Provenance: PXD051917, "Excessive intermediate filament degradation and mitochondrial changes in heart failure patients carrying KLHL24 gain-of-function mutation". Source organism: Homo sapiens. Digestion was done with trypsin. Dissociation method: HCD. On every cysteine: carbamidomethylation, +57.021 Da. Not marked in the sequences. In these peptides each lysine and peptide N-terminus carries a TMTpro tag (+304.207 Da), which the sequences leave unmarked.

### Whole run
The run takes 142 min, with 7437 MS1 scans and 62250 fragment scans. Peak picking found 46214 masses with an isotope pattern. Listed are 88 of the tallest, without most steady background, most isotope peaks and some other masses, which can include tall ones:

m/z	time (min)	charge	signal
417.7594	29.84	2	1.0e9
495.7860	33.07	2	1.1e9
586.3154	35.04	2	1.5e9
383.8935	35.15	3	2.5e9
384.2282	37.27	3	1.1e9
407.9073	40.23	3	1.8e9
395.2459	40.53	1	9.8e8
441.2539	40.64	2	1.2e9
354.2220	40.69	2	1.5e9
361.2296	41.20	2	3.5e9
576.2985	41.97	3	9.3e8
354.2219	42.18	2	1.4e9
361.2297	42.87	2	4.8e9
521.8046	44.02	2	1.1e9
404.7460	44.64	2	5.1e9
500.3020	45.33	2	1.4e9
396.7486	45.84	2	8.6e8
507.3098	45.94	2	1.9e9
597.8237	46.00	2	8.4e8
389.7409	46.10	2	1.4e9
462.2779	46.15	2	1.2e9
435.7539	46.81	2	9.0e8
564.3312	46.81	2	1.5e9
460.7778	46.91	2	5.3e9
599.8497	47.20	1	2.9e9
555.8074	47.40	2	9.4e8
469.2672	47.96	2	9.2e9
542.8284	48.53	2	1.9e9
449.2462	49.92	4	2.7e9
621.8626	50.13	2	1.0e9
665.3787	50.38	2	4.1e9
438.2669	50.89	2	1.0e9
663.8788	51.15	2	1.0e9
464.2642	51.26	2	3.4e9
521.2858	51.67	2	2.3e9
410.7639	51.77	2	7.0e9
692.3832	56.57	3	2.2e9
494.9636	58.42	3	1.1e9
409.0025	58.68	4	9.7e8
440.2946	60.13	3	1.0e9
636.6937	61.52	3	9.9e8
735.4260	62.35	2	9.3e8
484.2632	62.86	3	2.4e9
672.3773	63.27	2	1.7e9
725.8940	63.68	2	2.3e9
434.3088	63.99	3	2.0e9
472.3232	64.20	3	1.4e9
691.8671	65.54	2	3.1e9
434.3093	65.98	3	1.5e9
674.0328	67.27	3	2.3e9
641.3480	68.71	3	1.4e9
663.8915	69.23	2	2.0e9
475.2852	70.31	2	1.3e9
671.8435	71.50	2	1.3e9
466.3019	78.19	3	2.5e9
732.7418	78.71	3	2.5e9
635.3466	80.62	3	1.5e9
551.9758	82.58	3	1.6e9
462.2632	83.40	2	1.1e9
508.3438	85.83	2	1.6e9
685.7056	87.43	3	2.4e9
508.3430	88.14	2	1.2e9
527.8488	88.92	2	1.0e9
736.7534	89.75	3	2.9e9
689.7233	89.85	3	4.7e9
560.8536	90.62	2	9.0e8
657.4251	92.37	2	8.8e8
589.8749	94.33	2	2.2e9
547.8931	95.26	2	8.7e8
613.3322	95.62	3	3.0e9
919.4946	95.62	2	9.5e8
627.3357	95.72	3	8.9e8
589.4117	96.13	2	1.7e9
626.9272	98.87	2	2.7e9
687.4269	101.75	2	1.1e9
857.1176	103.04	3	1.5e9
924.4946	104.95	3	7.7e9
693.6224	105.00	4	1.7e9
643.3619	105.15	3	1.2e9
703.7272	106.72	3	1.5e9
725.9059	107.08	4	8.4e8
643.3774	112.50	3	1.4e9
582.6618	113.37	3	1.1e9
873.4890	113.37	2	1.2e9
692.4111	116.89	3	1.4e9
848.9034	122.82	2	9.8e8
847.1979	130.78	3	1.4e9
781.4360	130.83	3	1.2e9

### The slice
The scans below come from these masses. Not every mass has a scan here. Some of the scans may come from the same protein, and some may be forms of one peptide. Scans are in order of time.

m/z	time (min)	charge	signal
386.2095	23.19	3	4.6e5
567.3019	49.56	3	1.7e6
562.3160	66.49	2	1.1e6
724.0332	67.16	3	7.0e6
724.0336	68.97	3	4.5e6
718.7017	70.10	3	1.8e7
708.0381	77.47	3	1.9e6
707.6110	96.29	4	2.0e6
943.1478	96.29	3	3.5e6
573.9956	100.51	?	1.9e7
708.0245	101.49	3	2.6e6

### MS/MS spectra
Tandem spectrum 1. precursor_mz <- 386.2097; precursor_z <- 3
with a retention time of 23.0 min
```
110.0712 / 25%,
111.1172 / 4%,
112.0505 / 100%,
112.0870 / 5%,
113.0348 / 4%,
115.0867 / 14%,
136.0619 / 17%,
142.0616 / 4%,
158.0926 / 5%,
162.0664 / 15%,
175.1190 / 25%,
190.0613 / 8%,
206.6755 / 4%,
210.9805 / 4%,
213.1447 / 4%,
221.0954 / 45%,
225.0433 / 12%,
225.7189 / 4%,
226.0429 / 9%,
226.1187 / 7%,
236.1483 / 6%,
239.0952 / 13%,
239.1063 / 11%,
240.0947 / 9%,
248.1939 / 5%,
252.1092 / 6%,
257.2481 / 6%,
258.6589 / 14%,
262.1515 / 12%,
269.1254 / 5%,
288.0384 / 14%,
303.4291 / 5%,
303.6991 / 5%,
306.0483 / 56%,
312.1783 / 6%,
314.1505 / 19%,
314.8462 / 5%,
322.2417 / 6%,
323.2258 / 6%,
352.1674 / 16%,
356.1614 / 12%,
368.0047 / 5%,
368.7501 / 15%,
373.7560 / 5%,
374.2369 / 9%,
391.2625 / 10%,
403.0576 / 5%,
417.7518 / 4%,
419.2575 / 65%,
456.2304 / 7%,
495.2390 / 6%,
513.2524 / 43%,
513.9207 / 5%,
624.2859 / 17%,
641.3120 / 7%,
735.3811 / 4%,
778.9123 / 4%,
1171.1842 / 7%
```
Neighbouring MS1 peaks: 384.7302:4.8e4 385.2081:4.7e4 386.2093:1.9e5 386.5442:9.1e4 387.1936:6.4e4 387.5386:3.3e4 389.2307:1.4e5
Peptide: NPQGGHSR
Certainty: secure, 99%
Protein: AP2-associated protein kinase 1 (AAK1, Q2M2I8)
What each peak is: y1 +R 175.12, y2 +S 262.15, y4 +GH 456.23, y5 +G 513.25, y6 +Q 641.31, b1 +N 419.26, y1-17 158.09, y5-18 495.24, y6-17 624.29, a1 391.26, int(GGH) 252.11, H immonium 110.07, R-17 immonium 112.09

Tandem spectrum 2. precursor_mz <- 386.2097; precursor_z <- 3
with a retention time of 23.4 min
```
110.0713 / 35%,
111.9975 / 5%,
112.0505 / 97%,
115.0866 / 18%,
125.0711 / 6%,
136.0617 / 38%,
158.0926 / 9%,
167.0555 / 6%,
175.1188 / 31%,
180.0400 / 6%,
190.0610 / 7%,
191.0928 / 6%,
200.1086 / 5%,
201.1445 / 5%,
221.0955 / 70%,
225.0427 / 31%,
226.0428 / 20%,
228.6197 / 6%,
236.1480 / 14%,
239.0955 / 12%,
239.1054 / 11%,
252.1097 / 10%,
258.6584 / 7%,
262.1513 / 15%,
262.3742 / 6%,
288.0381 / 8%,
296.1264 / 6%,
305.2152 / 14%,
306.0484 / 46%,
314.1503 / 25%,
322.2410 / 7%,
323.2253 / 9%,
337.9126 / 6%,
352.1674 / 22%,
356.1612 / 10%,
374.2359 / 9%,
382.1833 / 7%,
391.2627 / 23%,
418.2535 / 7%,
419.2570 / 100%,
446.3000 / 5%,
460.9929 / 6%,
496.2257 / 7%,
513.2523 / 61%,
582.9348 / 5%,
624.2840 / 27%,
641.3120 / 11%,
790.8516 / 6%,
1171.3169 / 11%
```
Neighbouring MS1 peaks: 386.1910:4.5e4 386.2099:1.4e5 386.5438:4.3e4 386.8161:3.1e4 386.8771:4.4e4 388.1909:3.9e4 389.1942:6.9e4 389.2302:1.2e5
Same precursor as scan 1 and at about the same time. The peaks in common include scan 1's b1, y1, y2, y5 and y6.
Peptide: NPQGGHSR
Certainty: secure, 99%
Protein: AP2-associated protein kinase 1 (AAK1, Q2M2I8)
What each peak is: y1 +R 175.12, y2 +S 262.15, y3^2+ +H 200.11, y4^2+ +G 228.62, y5 +G 513.25, y6 +Q 641.31, b1 +N 419.26, y1-17 158.09, y3-17 382.18, y5-17 496.23, y6-17 624.28, a1 391.26, int(GGH) 252.11, H immonium 110.07, whole tag 305.22

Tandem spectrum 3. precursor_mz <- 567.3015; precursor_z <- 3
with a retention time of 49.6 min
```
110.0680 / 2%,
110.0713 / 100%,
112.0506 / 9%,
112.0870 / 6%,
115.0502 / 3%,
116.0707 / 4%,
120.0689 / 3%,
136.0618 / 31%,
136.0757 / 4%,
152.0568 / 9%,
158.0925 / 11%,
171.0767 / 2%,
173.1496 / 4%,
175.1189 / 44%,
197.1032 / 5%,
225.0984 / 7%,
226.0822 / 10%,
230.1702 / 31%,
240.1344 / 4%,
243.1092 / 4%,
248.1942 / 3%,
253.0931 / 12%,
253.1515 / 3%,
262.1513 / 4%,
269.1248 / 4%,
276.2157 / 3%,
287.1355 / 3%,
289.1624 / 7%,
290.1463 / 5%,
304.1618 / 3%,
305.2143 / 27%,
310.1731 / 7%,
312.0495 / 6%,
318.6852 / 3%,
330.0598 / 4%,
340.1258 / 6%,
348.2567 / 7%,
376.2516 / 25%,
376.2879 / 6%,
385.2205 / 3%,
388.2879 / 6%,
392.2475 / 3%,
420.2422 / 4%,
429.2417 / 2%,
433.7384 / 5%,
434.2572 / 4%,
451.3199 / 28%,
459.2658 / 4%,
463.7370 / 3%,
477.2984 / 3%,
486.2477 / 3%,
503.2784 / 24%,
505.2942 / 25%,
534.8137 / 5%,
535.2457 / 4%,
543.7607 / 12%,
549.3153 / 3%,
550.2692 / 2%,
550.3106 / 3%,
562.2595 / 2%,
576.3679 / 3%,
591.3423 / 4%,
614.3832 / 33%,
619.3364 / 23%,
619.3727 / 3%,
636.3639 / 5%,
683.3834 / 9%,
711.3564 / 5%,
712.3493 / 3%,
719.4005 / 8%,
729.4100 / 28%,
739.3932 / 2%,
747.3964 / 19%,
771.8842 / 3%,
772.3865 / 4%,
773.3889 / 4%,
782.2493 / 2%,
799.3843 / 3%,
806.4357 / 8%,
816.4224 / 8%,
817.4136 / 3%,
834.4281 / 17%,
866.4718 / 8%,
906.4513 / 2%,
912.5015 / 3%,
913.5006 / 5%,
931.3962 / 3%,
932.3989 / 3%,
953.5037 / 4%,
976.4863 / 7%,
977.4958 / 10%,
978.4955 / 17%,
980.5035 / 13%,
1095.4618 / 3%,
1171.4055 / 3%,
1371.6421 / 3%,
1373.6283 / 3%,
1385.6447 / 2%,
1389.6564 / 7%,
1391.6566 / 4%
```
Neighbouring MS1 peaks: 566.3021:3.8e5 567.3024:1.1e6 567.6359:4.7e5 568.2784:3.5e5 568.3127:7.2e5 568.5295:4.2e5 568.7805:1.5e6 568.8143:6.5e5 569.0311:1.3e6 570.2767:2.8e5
Peptide: AENQSHDYK
Certainty: secure, 99%
Protein: Telomere-associated protein RIF1 (RIF1, Q5UIP0)
What each peak is: y1 +K 451.32, y2 +Y 614.38, y3 +D 729.41, y4 +H 866.47, y4^2+ 433.74, y5 +S 953.50, b1 +A 376.25, b2 +E 505.29, b3 +N 619.34, b4 +Q 747.40, b5 +S 834.43, b6^2+ +H 486.25, b7^2+ +D 543.76, b5-18 816.42, b7-17^2+ 535.25, a1 348.26, a2 477.30, a3 591.34, a4 719.40, a5 806.44, int(SH-28) 197.10, int(SH) 225.10, int(NQ) 243.11, int(HD) 253.09, int(SHD) 340.13, H immonium 110.07, Y immonium 136.08, whole tag 305.21

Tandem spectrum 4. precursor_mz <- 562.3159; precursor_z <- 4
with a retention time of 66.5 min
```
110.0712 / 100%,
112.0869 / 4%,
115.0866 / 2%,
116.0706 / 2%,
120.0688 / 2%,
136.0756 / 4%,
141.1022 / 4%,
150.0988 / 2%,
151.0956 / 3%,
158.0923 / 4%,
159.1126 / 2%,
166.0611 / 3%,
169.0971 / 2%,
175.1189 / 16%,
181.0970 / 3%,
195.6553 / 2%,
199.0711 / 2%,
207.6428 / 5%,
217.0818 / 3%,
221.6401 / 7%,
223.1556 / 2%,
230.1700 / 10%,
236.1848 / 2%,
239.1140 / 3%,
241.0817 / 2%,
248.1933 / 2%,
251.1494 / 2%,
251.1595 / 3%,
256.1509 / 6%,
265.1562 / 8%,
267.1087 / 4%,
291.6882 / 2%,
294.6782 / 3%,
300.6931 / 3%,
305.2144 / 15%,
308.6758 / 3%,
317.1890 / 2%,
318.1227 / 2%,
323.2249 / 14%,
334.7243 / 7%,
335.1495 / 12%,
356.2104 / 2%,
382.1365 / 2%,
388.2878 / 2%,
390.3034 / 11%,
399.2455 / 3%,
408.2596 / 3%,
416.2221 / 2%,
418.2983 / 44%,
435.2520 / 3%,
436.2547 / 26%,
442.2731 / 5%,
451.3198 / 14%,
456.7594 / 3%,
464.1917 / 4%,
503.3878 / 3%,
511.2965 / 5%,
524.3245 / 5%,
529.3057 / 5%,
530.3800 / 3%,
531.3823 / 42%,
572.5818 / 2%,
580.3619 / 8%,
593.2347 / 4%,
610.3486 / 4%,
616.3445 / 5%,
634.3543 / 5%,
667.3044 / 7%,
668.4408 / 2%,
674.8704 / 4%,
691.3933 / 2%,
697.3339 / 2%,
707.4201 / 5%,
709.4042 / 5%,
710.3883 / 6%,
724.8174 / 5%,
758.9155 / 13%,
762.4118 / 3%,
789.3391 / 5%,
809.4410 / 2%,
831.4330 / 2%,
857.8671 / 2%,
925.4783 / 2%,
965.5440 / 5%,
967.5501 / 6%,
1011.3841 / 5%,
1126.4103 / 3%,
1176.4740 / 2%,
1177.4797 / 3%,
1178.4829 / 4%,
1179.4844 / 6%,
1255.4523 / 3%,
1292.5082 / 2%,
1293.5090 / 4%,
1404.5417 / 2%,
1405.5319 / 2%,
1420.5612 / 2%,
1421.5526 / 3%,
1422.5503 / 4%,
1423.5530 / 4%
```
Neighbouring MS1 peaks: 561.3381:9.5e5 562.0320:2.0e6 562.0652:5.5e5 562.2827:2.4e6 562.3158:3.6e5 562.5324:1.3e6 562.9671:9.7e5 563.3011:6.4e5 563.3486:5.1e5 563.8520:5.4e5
Peptide: HSVTPAEGDLARPVPPAAR isolated at M+1
Certainty: secure, 99%
Protein: Protein Shroom3 (SHROOM3, Q8TF72)
What each peak is: y1 +R 175.12, y3 +AA 317.19, y5 +PP 511.30, y5^2+ 256.15, y7 +PV 707.42, y10^2+ +LAR 524.32, y12^2+ +GD 610.35, y13^2+ +E 674.87, y14^2+ +A 710.39, y15^2+ +P 758.92, y16^2+ +T 809.44, b1 +H 442.27, b1^2+ 221.64, b2 +S 529.31, b2^2+ 265.16, y1-17 158.09, b4-18^2+ 356.21, H immonium 110.07, R-17 immonium 112.09, whole tag 305.21

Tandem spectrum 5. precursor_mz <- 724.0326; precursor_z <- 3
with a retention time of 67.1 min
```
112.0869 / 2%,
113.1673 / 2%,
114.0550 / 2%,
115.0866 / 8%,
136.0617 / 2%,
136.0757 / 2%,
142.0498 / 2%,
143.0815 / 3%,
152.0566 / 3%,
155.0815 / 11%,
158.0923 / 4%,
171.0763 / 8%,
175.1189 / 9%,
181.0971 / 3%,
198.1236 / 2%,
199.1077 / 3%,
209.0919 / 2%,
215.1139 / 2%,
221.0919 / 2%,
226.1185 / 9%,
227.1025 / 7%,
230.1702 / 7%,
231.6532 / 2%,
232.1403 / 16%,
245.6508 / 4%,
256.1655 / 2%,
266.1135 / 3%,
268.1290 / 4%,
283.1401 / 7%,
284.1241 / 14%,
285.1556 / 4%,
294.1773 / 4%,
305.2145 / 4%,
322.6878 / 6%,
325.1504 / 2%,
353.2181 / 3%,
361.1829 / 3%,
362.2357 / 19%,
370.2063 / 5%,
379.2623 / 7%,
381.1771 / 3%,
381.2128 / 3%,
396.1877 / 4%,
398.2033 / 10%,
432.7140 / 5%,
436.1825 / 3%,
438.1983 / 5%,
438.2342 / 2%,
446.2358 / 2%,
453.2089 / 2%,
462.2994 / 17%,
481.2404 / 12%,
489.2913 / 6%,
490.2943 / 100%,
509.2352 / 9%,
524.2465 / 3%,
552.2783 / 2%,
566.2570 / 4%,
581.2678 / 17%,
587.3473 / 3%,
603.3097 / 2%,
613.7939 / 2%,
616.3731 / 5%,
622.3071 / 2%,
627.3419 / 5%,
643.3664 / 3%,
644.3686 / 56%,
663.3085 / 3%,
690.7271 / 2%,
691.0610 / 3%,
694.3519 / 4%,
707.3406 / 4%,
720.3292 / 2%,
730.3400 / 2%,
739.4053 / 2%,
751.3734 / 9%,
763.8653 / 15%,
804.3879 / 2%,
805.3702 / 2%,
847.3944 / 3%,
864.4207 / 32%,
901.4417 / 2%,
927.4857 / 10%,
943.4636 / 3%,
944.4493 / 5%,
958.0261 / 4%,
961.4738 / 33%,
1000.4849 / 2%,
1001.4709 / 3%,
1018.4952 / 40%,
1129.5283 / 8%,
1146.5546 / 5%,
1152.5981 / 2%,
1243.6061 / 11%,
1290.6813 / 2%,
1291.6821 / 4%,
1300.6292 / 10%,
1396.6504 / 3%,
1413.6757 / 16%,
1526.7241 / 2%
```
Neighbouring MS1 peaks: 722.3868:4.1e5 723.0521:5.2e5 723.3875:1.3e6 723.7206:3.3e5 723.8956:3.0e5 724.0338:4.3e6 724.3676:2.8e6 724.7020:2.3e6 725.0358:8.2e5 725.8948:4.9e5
Peptide: GQPGP(+15.99)P(+15.99)GPQGPP(+15.99)GIGYEGR
Certainty: probable, 90%
Protein: Collagen alpha-1(XVIII) chain (COL18A1, P39060)
What each peak is: y1 +R 175.12, y2 +G 232.14, y3 +E 361.18, y3^2+ 181.10, y4 +Y 524.25, y5 +G 581.27, y6 +I 694.35, y7 +G 751.37, y8 +P(+15.99) 864.42, y8^2+ 432.71, y9 +P 961.47, y9^2+ 481.24, y10 +G 1018.50, y11 +Q 1146.55, y12 +P 1243.61, y12^2+ 622.31, y13 +G 1300.63, y14 +P(+15.99) 1413.68, y14^2+ 707.34, y15 +P(+15.99) 1526.72, y15^2+ 763.87, b1 +G 362.24, b2 +Q 490.29, b3 +P 587.35, b4 +G 644.37, b7 +P(+15.99)P(+15.99)G 927.49, b9 +PQ 1152.60, y1-17 158.09, y2-17 215.11, y8-17 847.39, y9-18 943.46, y9-17 944.45, y10-18 1000.48, y10-17 1001.47, y11-17 1129.53, y12-17^2+ 613.79, y14-17 1396.65, b4-17 627.34, b5-18 739.41, a2 462.30, a4 616.37, int(GP(+15.99)-28) 143.08, int(PG) 155.08, int(GP(+15.99)) 171.08, int(QP-28) 198.12, int(P(+15.99)P(+15.99)-28) 199.11, int(GY) 221.09, int(QP) 226.12, int(P(+15.99)P(+15.99)) 227.10, int(PGP(+15.99)) 268.13, int(QPG) 283.14, int(GP(+15.99)P(+15.99)) 284.12, int(GPP(+15.99)G) 325.15, int(PGP(+15.99)P(+15.99)) 381.18, int(PP(+15.99)GI) 381.21, int(QPGP(+15.99)) 396.19, int(PGP(+15.99)P(+15.99)G) 438.20, int(PP(+15.99)GIG) 438.23, int(P(+15.99)GPQG) 453.21, int(P(+15.99)P(+15.99)GPQ) 509.24, int(P(+15.99)P(+15.99)GPQG) 566.26, R-17 immonium 112.09, Y immonium 136.08, whole tag 305.21

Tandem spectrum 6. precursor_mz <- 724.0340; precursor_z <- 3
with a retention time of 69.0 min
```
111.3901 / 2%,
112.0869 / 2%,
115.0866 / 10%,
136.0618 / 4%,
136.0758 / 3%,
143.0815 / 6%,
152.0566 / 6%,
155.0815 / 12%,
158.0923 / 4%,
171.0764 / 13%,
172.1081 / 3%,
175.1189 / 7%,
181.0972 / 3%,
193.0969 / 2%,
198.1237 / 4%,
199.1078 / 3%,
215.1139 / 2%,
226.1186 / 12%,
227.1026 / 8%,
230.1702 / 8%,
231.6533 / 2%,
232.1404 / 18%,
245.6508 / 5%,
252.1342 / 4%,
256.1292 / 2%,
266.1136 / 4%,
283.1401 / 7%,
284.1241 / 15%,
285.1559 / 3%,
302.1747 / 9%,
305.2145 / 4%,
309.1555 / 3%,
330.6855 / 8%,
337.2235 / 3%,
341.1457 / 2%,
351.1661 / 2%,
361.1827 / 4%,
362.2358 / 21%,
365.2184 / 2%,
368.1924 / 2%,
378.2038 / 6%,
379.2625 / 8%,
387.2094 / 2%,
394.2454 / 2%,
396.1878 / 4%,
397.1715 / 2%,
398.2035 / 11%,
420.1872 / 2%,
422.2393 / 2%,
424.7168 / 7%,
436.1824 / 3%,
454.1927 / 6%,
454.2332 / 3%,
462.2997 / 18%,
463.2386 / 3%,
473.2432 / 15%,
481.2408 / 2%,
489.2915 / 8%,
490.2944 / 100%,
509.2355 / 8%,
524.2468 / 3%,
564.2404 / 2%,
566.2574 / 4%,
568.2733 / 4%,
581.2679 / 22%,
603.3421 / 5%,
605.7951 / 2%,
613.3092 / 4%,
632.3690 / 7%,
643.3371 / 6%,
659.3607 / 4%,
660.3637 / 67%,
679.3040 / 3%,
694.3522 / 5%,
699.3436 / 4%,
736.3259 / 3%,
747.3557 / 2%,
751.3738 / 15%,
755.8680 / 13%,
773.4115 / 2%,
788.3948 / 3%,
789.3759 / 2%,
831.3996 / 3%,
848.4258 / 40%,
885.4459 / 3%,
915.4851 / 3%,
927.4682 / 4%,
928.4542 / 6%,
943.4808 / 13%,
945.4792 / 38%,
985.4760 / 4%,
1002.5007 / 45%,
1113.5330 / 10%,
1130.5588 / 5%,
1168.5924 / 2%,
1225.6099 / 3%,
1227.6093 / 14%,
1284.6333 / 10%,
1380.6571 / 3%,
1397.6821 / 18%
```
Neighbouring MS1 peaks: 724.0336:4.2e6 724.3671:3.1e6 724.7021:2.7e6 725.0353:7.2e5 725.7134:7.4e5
The same precursor as scan 5, but 2 min later. A modification may sit on another residue here, which would move the fragments between the two sites. Shared peaks include scan 5's y1, y2, y3, y3^2+, y4, y5, y6 and y7.
Peptide: GQP(+15.99)GP(+15.99)P(+15.99)GPQGPPGIGYEGR
Certainty: probable, 90%
Protein: Collagen alpha-1(XVIII) chain (COL18A1, P39060)
What each peak is: y1 +R 175.12, y2 +G 232.14, y3 +E 361.18, y3^2+ 181.10, y4 +Y 524.25, y5 +G 581.27, y6 +I 694.35, y7 +G 751.37, y8 +P 848.43, y8^2+ 424.72, y9 +P 945.48, y9^2+ 473.24, y10 +G 1002.50, y11 +Q 1130.56, y12 +P 1227.61, y13 +G 1284.63, y14 +P(+15.99) 1397.68, y14^2+ 699.34, y15^2+ +P(+15.99) 755.87, b1 +G 362.24, b2 +Q 490.29, b3 +P(+15.99) 603.34, b4 +G 660.36, b5 +P(+15.99) 773.41, b7 +P(+15.99)G 943.48, b9 +PQ 1168.59, b10 +G 1225.61, y1-17 158.09, y2-17 215.11, y5-17 564.24, y8-17 831.40, y9-18 927.47, y9-17 928.45, y10-17 985.48, y11-17 1113.53, y12-17^2+ 605.80, y14-17 1380.66, y15-17^2+ 747.36, b4-17 643.34, a2 462.30, a4 632.37, a7 915.49, int(P(+15.99)G-28) 143.08, int(GP) 155.08, int(P(+15.99)G) 171.08, int(PQ-28) 198.12, int(P(+15.99)P(+15.99)-28) 199.11, int(PQ) 226.12, int(P(+15.99)P(+15.99)) 227.10, int(GPP) 252.13, int(GPQ) 283.14, int(P(+15.99)GP(+15.99)) 284.12, int(GPPG) 309.16, int(GP(+15.99)P(+15.99)G) 341.15, int(PPGI) 365.22, int(P(+15.99)GPQ) 396.19, int(P(+15.99)GP(+15.99)P(+15.99)) 397.17, int(PPGIG) 422.24, int(P(+15.99)GP(+15.99)P(+15.99)G) 454.19, int(P(+15.99)P(+15.99)GPQ) 509.24, int(P(+15.99)P(+15.99)GPQG) 566.26, R-17 immonium 112.09, Y immonium 136.08, whole tag 305.21

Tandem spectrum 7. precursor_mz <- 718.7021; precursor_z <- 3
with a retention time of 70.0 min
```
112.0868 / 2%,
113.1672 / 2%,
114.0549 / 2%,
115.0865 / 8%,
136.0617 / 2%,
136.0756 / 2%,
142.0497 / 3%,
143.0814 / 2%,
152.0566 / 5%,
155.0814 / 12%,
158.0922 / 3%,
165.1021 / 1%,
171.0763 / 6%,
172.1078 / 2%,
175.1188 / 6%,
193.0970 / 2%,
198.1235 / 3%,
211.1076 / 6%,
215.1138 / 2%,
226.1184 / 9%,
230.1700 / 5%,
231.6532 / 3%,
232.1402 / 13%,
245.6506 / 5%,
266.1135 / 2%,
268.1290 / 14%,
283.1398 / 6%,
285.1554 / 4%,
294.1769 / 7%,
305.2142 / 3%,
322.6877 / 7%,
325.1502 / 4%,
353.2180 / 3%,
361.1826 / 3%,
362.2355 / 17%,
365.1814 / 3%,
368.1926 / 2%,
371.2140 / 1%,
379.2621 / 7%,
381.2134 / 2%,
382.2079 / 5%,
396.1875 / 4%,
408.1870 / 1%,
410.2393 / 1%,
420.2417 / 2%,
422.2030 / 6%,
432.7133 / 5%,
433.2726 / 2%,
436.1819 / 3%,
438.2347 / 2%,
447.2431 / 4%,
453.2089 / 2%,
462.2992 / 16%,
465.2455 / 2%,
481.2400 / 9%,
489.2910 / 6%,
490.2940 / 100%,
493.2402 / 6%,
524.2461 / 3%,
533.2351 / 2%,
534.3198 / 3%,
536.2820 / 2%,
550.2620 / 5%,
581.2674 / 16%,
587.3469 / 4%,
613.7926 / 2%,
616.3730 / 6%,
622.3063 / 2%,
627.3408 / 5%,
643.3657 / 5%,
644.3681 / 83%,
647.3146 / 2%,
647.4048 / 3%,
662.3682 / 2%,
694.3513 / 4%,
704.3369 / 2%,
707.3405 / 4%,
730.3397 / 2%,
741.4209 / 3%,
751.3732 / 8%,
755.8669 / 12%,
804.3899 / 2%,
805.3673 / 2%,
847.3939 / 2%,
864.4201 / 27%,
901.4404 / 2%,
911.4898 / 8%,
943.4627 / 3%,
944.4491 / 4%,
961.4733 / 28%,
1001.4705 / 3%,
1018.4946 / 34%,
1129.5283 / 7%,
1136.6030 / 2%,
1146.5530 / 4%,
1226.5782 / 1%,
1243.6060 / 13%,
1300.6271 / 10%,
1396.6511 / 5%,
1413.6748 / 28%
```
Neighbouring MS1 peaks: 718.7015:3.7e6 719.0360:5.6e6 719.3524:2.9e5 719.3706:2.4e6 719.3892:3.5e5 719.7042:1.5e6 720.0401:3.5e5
Relative to scan 5, this peptide measures about 15.99 Da lighter. Recurring here: that scan's y9^2+, y10, y11, y12, y12^2+, y13, y14 and y14^2+. Shifted by that mass, divided by the ion's charge: that scan's b7 to 911.49, b9 to 1136.60, y15^2+ to 755.87.
Peptide: GQPGPP(+15.99)GPQGPP(+15.99)GIGYEGR
Certainty: probable, 90%
Protein: Collagen alpha-1(XVIII) chain (COL18A1, P39060)
What each peak is: y1 +R 175.12, y2 +G 232.14, y3 +E 361.18, y4 +Y 524.25, y5 +G 581.27, y6 +I 694.35, y7 +G 751.37, y8 +P(+15.99) 864.42, y8^2+ 432.71, y9 +P 961.47, y9^2+ 481.24, y10 +G 1018.49, y11 +Q 1146.55, y12 +P 1243.61, y12^2+ 622.31, y13 +G 1300.63, y14 +P(+15.99) 1413.67, y14^2+ 707.34, y15^2+ +P 755.87, b1 +G 362.24, b2 +Q 490.29, b3 +P 587.35, b4 +G 644.37, b5 +P 741.42, b7 +P(+15.99)G 911.49, b9 +PQ 1136.60, y1-17 158.09, y2-17 215.11, y8-17 847.39, y9-18 943.46, y9-17 944.45, y10-17 1001.47, y11-17 1129.53, y12-17 1226.58, y12-17^2+ 613.79, y14-17 1396.65, b4-17 627.34, a2 462.30, a4 616.37, int(P(+15.99)G-28) 143.08, int(PG) 155.08, int(P(+15.99)G) 171.08, int(QP-28) 198.12, int(PP(+15.99)) 211.11, int(QP) 226.12, int(GPP(+15.99)) 268.13, int(QPG) 283.14, int(GPP(+15.99)G) 325.15, int(PGPP(+15.99)) 365.18, int(PP(+15.99)GI) 381.21, int(P(+15.99)GPQ) 396.19, int(PGPP(+15.99)G) 422.20, int(PP(+15.99)GIG) 438.23, int(P(+15.99)GPQG) 453.21, int(PP(+15.99)GPQ) 493.24, int(PP(+15.99)GPQG) 550.26, R-17 immonium 112.09, Y immonium 136.08, whole tag 305.21

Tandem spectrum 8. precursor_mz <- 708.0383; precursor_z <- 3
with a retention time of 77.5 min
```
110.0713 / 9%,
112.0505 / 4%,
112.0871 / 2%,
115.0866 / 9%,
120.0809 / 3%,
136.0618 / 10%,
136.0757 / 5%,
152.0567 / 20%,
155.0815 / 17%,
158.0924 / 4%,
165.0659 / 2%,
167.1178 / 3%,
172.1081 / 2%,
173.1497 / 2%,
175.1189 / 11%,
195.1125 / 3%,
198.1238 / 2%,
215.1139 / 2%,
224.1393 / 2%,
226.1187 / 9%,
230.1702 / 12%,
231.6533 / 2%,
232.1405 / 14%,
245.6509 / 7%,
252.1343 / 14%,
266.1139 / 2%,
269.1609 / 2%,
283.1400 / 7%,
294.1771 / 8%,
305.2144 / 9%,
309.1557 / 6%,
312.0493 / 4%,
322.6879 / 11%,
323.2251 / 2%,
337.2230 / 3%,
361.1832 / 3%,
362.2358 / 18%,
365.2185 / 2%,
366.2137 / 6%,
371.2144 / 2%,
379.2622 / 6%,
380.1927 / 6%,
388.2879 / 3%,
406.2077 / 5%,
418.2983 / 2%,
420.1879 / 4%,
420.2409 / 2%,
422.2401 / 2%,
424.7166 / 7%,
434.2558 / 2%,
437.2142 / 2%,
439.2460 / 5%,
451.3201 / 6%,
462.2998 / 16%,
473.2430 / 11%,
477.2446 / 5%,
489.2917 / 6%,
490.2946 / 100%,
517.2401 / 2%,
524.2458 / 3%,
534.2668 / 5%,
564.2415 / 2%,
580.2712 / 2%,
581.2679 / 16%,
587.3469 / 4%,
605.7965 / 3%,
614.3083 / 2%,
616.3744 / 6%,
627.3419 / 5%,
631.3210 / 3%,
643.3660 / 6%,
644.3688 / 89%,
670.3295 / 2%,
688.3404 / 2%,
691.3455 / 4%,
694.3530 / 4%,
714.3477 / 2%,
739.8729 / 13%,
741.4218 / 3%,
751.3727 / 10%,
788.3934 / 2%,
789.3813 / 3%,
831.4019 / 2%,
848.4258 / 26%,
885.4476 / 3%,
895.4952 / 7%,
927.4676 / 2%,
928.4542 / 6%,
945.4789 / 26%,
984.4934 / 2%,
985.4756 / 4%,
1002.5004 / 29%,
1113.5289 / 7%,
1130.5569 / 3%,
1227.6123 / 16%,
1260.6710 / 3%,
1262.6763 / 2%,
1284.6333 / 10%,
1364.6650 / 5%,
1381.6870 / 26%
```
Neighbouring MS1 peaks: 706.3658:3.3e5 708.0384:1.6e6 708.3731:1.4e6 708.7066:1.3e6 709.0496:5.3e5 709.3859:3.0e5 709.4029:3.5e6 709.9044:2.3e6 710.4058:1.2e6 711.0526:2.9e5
Against scan 7, the neutral mass is about 31.99 Da lighter. Shared peaks include scan 7's b5, y1, y2, y3, y4, y5, y6 and y7. Shifted by that mass, divided by the ion's charge: scan 7's y14 to 1381.69, y14^2+ to 691.35, y15^2+ to 739.87.
Peptide: GQPGPPGPQGPPGIGYEGR
Certainty: secure, 99%
Protein: Collagen alpha-1(XVIII) chain (COL18A1, P39060)
What each peak is: y1 +R 175.12, y2 +G 232.14, y3 +E 361.18, y4 +Y 524.25, y5 +G 581.27, y6 +I 694.35, y7 +G 751.37, y8 +P 848.43, y8^2+ 424.72, y9 +P 945.48, y9^2+ 473.24, y10 +G 1002.50, y11 +Q 1130.56, y12 +P 1227.61, y12^2+ 614.31, y13 +G 1284.63, y14 +P 1381.69, y14^2+ 691.35, y15^2+ +P 739.87, b1 +G 362.24, b2 +Q 490.29, b3 +P 587.35, b4 +G 644.37, b5 +P 741.42, b7 +PG 895.50, y1-17 158.09, y2-17 215.11, y5-17 564.24, y8-17 831.40, y9-18 927.47, y9-17 928.45, y10-18 984.49, y10-17 985.48, y11-17 1113.53, y12-17^2+ 605.80, y14-17 1364.67, b4-17 627.34, a2 462.30, a4 616.37, int(PG) 155.08, int(PP-28) 167.12, int(PP) 195.11, int(QP-28) 198.12, int(QP) 226.12, int(PGP) 252.13, int(QPG) 283.14, int(GPPG) 309.16, int(PPGI) 365.22, int(QPGP) 380.19, int(PGPPG) 406.21, int(PPGIG) 422.24, int(PGPQG) 437.21, int(PPGPQ) 477.24, int(PPGPQG) 534.27, R-17 immonium 112.09, Y immonium 136.08, whole tag 305.21

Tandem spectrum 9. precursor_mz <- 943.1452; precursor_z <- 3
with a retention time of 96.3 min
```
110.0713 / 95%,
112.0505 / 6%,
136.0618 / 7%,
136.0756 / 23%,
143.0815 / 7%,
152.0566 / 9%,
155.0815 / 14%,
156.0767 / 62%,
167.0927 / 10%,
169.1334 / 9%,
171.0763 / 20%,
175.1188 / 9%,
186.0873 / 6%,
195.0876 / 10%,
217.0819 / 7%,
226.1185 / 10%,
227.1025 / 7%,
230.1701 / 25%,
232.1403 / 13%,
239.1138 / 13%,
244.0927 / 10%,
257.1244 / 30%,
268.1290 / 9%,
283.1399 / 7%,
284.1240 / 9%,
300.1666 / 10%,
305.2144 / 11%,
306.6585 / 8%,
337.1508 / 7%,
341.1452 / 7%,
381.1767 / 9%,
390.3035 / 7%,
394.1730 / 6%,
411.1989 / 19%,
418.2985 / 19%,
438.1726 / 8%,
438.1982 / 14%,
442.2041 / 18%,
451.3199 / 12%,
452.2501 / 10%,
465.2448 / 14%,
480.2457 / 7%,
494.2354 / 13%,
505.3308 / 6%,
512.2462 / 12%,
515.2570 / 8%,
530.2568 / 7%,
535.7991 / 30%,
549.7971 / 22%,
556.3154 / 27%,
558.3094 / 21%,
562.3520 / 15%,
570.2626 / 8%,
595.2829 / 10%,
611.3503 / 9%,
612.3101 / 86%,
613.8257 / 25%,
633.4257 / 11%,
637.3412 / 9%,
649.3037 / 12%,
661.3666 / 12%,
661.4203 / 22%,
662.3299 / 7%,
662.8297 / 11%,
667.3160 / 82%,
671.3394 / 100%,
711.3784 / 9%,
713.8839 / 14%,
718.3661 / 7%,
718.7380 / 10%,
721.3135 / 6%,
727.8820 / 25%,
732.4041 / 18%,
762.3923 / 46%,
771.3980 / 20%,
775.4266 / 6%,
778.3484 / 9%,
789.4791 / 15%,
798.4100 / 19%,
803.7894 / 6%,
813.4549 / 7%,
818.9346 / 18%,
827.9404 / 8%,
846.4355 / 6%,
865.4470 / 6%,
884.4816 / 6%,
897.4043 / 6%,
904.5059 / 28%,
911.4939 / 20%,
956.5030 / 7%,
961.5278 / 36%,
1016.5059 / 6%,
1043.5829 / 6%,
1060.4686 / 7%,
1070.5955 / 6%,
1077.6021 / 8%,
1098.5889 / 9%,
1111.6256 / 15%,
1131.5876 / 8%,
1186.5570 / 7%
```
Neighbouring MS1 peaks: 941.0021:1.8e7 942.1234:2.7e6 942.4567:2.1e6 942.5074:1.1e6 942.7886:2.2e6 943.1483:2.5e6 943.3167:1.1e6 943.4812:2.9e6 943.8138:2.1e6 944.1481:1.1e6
Peptide: LSGVQDGHQDISLLYTEPGAGQTH
Certainty: secure, 99%
Protein: Collagen alpha-1(XVIII) chain (COL18A1, P39060)
What each peak is: y1 +H 156.08, y2 +T 257.12, y4 +GQ 442.20, y6 +GA 570.26, y7 +P 667.32, y9 +TE 897.40, y10 +Y 1060.47, b1 +L 418.30, b2 +S 505.33, b3 +G 562.35, b4 +V 661.42, b5 +Q 789.48, b6 +D 904.51, b7 +G 961.53, b8 +H 1098.59, b8^2+ 549.80, b9^2+ +Q 613.83, b10^2+ +D 671.34, b11^2+ +I 727.88, b12^2+ +S 771.40, b13^2+ +L 827.94, b14^2+ +L 884.48, y2-18 239.11, y7-18 649.30, y8-18 778.35, b10-18^2+ 662.33, b10-17^2+ 662.83, b12-18^2+ 762.39, b13-18^2+ 818.93, a1 390.30, a4 633.43, a8 1070.60, int(PG) 155.08, int(GH-28) 167.09, int(GQ) 186.09, int(GH) 195.09, int(PGA) 226.12, int(EP) 227.10, int(QD) 244.09, int(PGAG) 283.14, int(EPG) 284.12, int(PGAGQ) 411.20, int(QDGH) 438.17, int(HQDI) 494.24, int(PGAGQT) 512.25, H immonium 110.07, Y immonium 136.08, whole tag 305.21

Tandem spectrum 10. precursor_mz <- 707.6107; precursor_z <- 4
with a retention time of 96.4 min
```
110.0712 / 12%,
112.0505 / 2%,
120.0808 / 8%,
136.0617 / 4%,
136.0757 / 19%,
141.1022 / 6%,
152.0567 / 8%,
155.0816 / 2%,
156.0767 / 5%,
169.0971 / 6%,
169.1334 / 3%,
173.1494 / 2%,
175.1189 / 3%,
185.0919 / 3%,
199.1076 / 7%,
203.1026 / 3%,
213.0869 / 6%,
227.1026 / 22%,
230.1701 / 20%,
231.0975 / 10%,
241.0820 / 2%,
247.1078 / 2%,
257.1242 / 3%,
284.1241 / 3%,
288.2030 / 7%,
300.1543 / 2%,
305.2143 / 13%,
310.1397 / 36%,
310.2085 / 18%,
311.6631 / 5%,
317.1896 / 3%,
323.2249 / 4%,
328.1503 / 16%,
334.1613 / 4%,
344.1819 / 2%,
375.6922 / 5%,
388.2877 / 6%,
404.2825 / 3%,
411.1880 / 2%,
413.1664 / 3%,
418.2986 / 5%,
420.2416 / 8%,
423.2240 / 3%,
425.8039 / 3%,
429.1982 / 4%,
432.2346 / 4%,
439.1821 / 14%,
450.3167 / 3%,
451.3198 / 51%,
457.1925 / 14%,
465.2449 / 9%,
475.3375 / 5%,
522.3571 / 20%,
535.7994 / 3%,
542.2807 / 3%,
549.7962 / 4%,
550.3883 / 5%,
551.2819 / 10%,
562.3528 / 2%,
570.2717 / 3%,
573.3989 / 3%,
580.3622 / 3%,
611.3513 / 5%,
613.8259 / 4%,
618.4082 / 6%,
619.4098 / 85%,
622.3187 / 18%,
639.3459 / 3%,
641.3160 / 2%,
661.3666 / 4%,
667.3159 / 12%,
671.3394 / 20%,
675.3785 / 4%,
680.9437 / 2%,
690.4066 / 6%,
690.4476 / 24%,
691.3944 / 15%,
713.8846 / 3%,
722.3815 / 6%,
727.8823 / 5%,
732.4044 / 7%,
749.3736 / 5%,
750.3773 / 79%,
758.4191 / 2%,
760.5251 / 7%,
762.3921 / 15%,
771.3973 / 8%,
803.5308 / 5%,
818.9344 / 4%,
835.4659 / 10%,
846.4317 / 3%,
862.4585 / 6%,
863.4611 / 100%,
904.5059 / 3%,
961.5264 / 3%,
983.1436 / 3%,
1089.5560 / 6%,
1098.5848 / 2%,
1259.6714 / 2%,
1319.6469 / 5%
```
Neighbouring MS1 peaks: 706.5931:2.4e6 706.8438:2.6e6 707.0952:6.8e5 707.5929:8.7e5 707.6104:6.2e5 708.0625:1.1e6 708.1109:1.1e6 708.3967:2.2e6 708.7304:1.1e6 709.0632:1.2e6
The same neutral mass as scan 9, at another charge and at about the same time. The peaks in common include scan 9's b8^2+, b9^2+, b10^2+, b11^2+, b12^2+, y1, y2 and y7.
Peptide: LSGVQDGHQDISLLYTEPGAGQTH
Certainty: probable, 90%
Protein: Collagen alpha-1(XVIII) chain (COL18A1, P39060)
What each peak is: y1 +H 156.08, y2 +T 257.12, y7 667.32, y7^2+ 334.16, b1 +L 418.30, b3 +SG 562.35, b6 +VQD 904.51, b7 +G 961.53, b8 +H 1098.58, b8^2+ 549.80, b9^2+ +Q 613.83, b10^2+ +D 671.34, b11^2+ +I 727.88, b12^2+ +S 771.40, b12-18^2+ 762.39, b13-18^2+ 818.93, H immonium 110.07, Y immonium 136.08, whole tag 305.21

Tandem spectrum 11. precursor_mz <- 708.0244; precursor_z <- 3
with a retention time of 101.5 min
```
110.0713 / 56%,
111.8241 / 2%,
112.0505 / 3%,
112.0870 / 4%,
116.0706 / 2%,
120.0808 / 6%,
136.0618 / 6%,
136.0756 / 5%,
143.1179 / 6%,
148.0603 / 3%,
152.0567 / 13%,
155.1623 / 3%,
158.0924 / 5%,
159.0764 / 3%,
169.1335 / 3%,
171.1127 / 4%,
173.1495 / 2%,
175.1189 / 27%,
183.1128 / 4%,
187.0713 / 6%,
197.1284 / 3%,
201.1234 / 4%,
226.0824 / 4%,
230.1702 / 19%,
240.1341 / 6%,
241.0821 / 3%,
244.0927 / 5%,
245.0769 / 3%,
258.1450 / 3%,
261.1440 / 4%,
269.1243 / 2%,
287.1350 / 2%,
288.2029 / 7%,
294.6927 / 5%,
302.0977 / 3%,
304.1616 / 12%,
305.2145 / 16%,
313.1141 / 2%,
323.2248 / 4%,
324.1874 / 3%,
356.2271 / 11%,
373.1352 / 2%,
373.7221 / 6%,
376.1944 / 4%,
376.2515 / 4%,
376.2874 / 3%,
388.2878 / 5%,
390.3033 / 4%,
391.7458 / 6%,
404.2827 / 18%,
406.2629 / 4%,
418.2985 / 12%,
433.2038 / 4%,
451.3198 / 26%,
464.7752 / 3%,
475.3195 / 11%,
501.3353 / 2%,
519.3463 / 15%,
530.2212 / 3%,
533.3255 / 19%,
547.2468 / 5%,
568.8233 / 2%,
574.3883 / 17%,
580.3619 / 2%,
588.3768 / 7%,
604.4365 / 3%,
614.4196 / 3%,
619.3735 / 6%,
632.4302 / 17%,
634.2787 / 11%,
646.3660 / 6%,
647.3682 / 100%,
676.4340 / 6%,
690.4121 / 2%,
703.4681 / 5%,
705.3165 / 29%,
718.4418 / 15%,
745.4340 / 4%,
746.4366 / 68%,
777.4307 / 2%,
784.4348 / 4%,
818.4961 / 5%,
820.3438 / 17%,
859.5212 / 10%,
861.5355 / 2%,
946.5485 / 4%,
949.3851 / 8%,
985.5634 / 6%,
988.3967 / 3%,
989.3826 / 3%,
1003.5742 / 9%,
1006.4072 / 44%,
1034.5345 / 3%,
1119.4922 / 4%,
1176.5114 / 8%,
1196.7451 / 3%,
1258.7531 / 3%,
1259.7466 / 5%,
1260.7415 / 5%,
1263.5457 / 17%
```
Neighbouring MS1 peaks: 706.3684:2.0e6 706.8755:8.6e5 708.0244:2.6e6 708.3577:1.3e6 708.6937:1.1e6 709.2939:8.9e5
Peptide: VENVLSGLGEDASNEER
Certainty: secure, 99%
Protein: Protein Shroom3 (SHROOM3, Q8TF72)
What each peak is: y1 +R 175.12, y2 +E 304.16, y3 +E 433.20, y4 +N 547.25, y5 +S 634.28, y6 +A 705.32, y7 +D 820.34, y8 +E 949.39, y9 +G 1006.41, y10 +L 1119.49, y11 +G 1176.51, y12 +S 1263.55, b1 +V 404.28, b2 +E 533.33, b3 +N 647.37, b4 +V 746.44, b5 +L 859.52, b6 +S 946.55, b7 +G 1003.57, y1-17 158.09, y2-17 287.14, y4-17 530.22, y9-18 988.40, y9-17 989.38, b7-18 985.56, a1 376.29, a3 619.37, a4 718.44, int(GL-28) 143.12, int(AS) 159.08, int(GL) 171.11, int(LS-18) 183.11, int(GE) 187.07, int(LS) 201.12, int(EN-18) 226.08, int(LSG-18) 240.13, int(EN) 244.09, int(ED) 245.08, int(LSG) 258.15, int(GED) 302.10, int(NEE) 373.14, R-17 immonium 112.09, whole tag 305.21

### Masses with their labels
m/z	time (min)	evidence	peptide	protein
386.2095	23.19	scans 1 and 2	NPQGGHSR	AAK1
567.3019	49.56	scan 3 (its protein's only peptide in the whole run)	AENQSHDYK	RIF1 (rests on one peptide)
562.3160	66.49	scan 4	HSVTPAEGDLARPVPPAAR isolated at M+1	SHROOM3
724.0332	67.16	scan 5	GQPGP(+15.99)P(+15.99)GPQGPP(+15.99)GIGYEGR	COL18A1
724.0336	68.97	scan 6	GQP(+15.99)GP(+15.99)P(+15.99)GPQGPPGIGYEGR	COL18A1
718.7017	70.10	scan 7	GQPGPP(+15.99)GPQGPP(+15.99)GIGYEGR	COL18A1
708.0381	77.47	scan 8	GQPGPPGPQGPPGIGYEGR	COL18A1
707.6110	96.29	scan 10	LSGVQDGHQDISLLYTEPGAGQTH	COL18A1
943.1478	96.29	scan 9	LSGVQDGHQDISLLYTEPGAGQTH	COL18A1
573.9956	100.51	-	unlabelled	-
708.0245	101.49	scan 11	VENVLSGLGEDASNEER	SHROOM3

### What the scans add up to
- Scans 4 and 11: 2 peptides of Protein Shroom3 (SHROOM3, Q8TF72). These scans cover residues 986-1004 and 1858-1874 of its 1996 residues.
- Scans 5, 6, 7, 8, 9 and 10: 2 peptides of Collagen alpha-1(XVIII) chain (COL18A1, P39060). These scans cover residues 540-563 and 1380-1398 of its 1754 residues.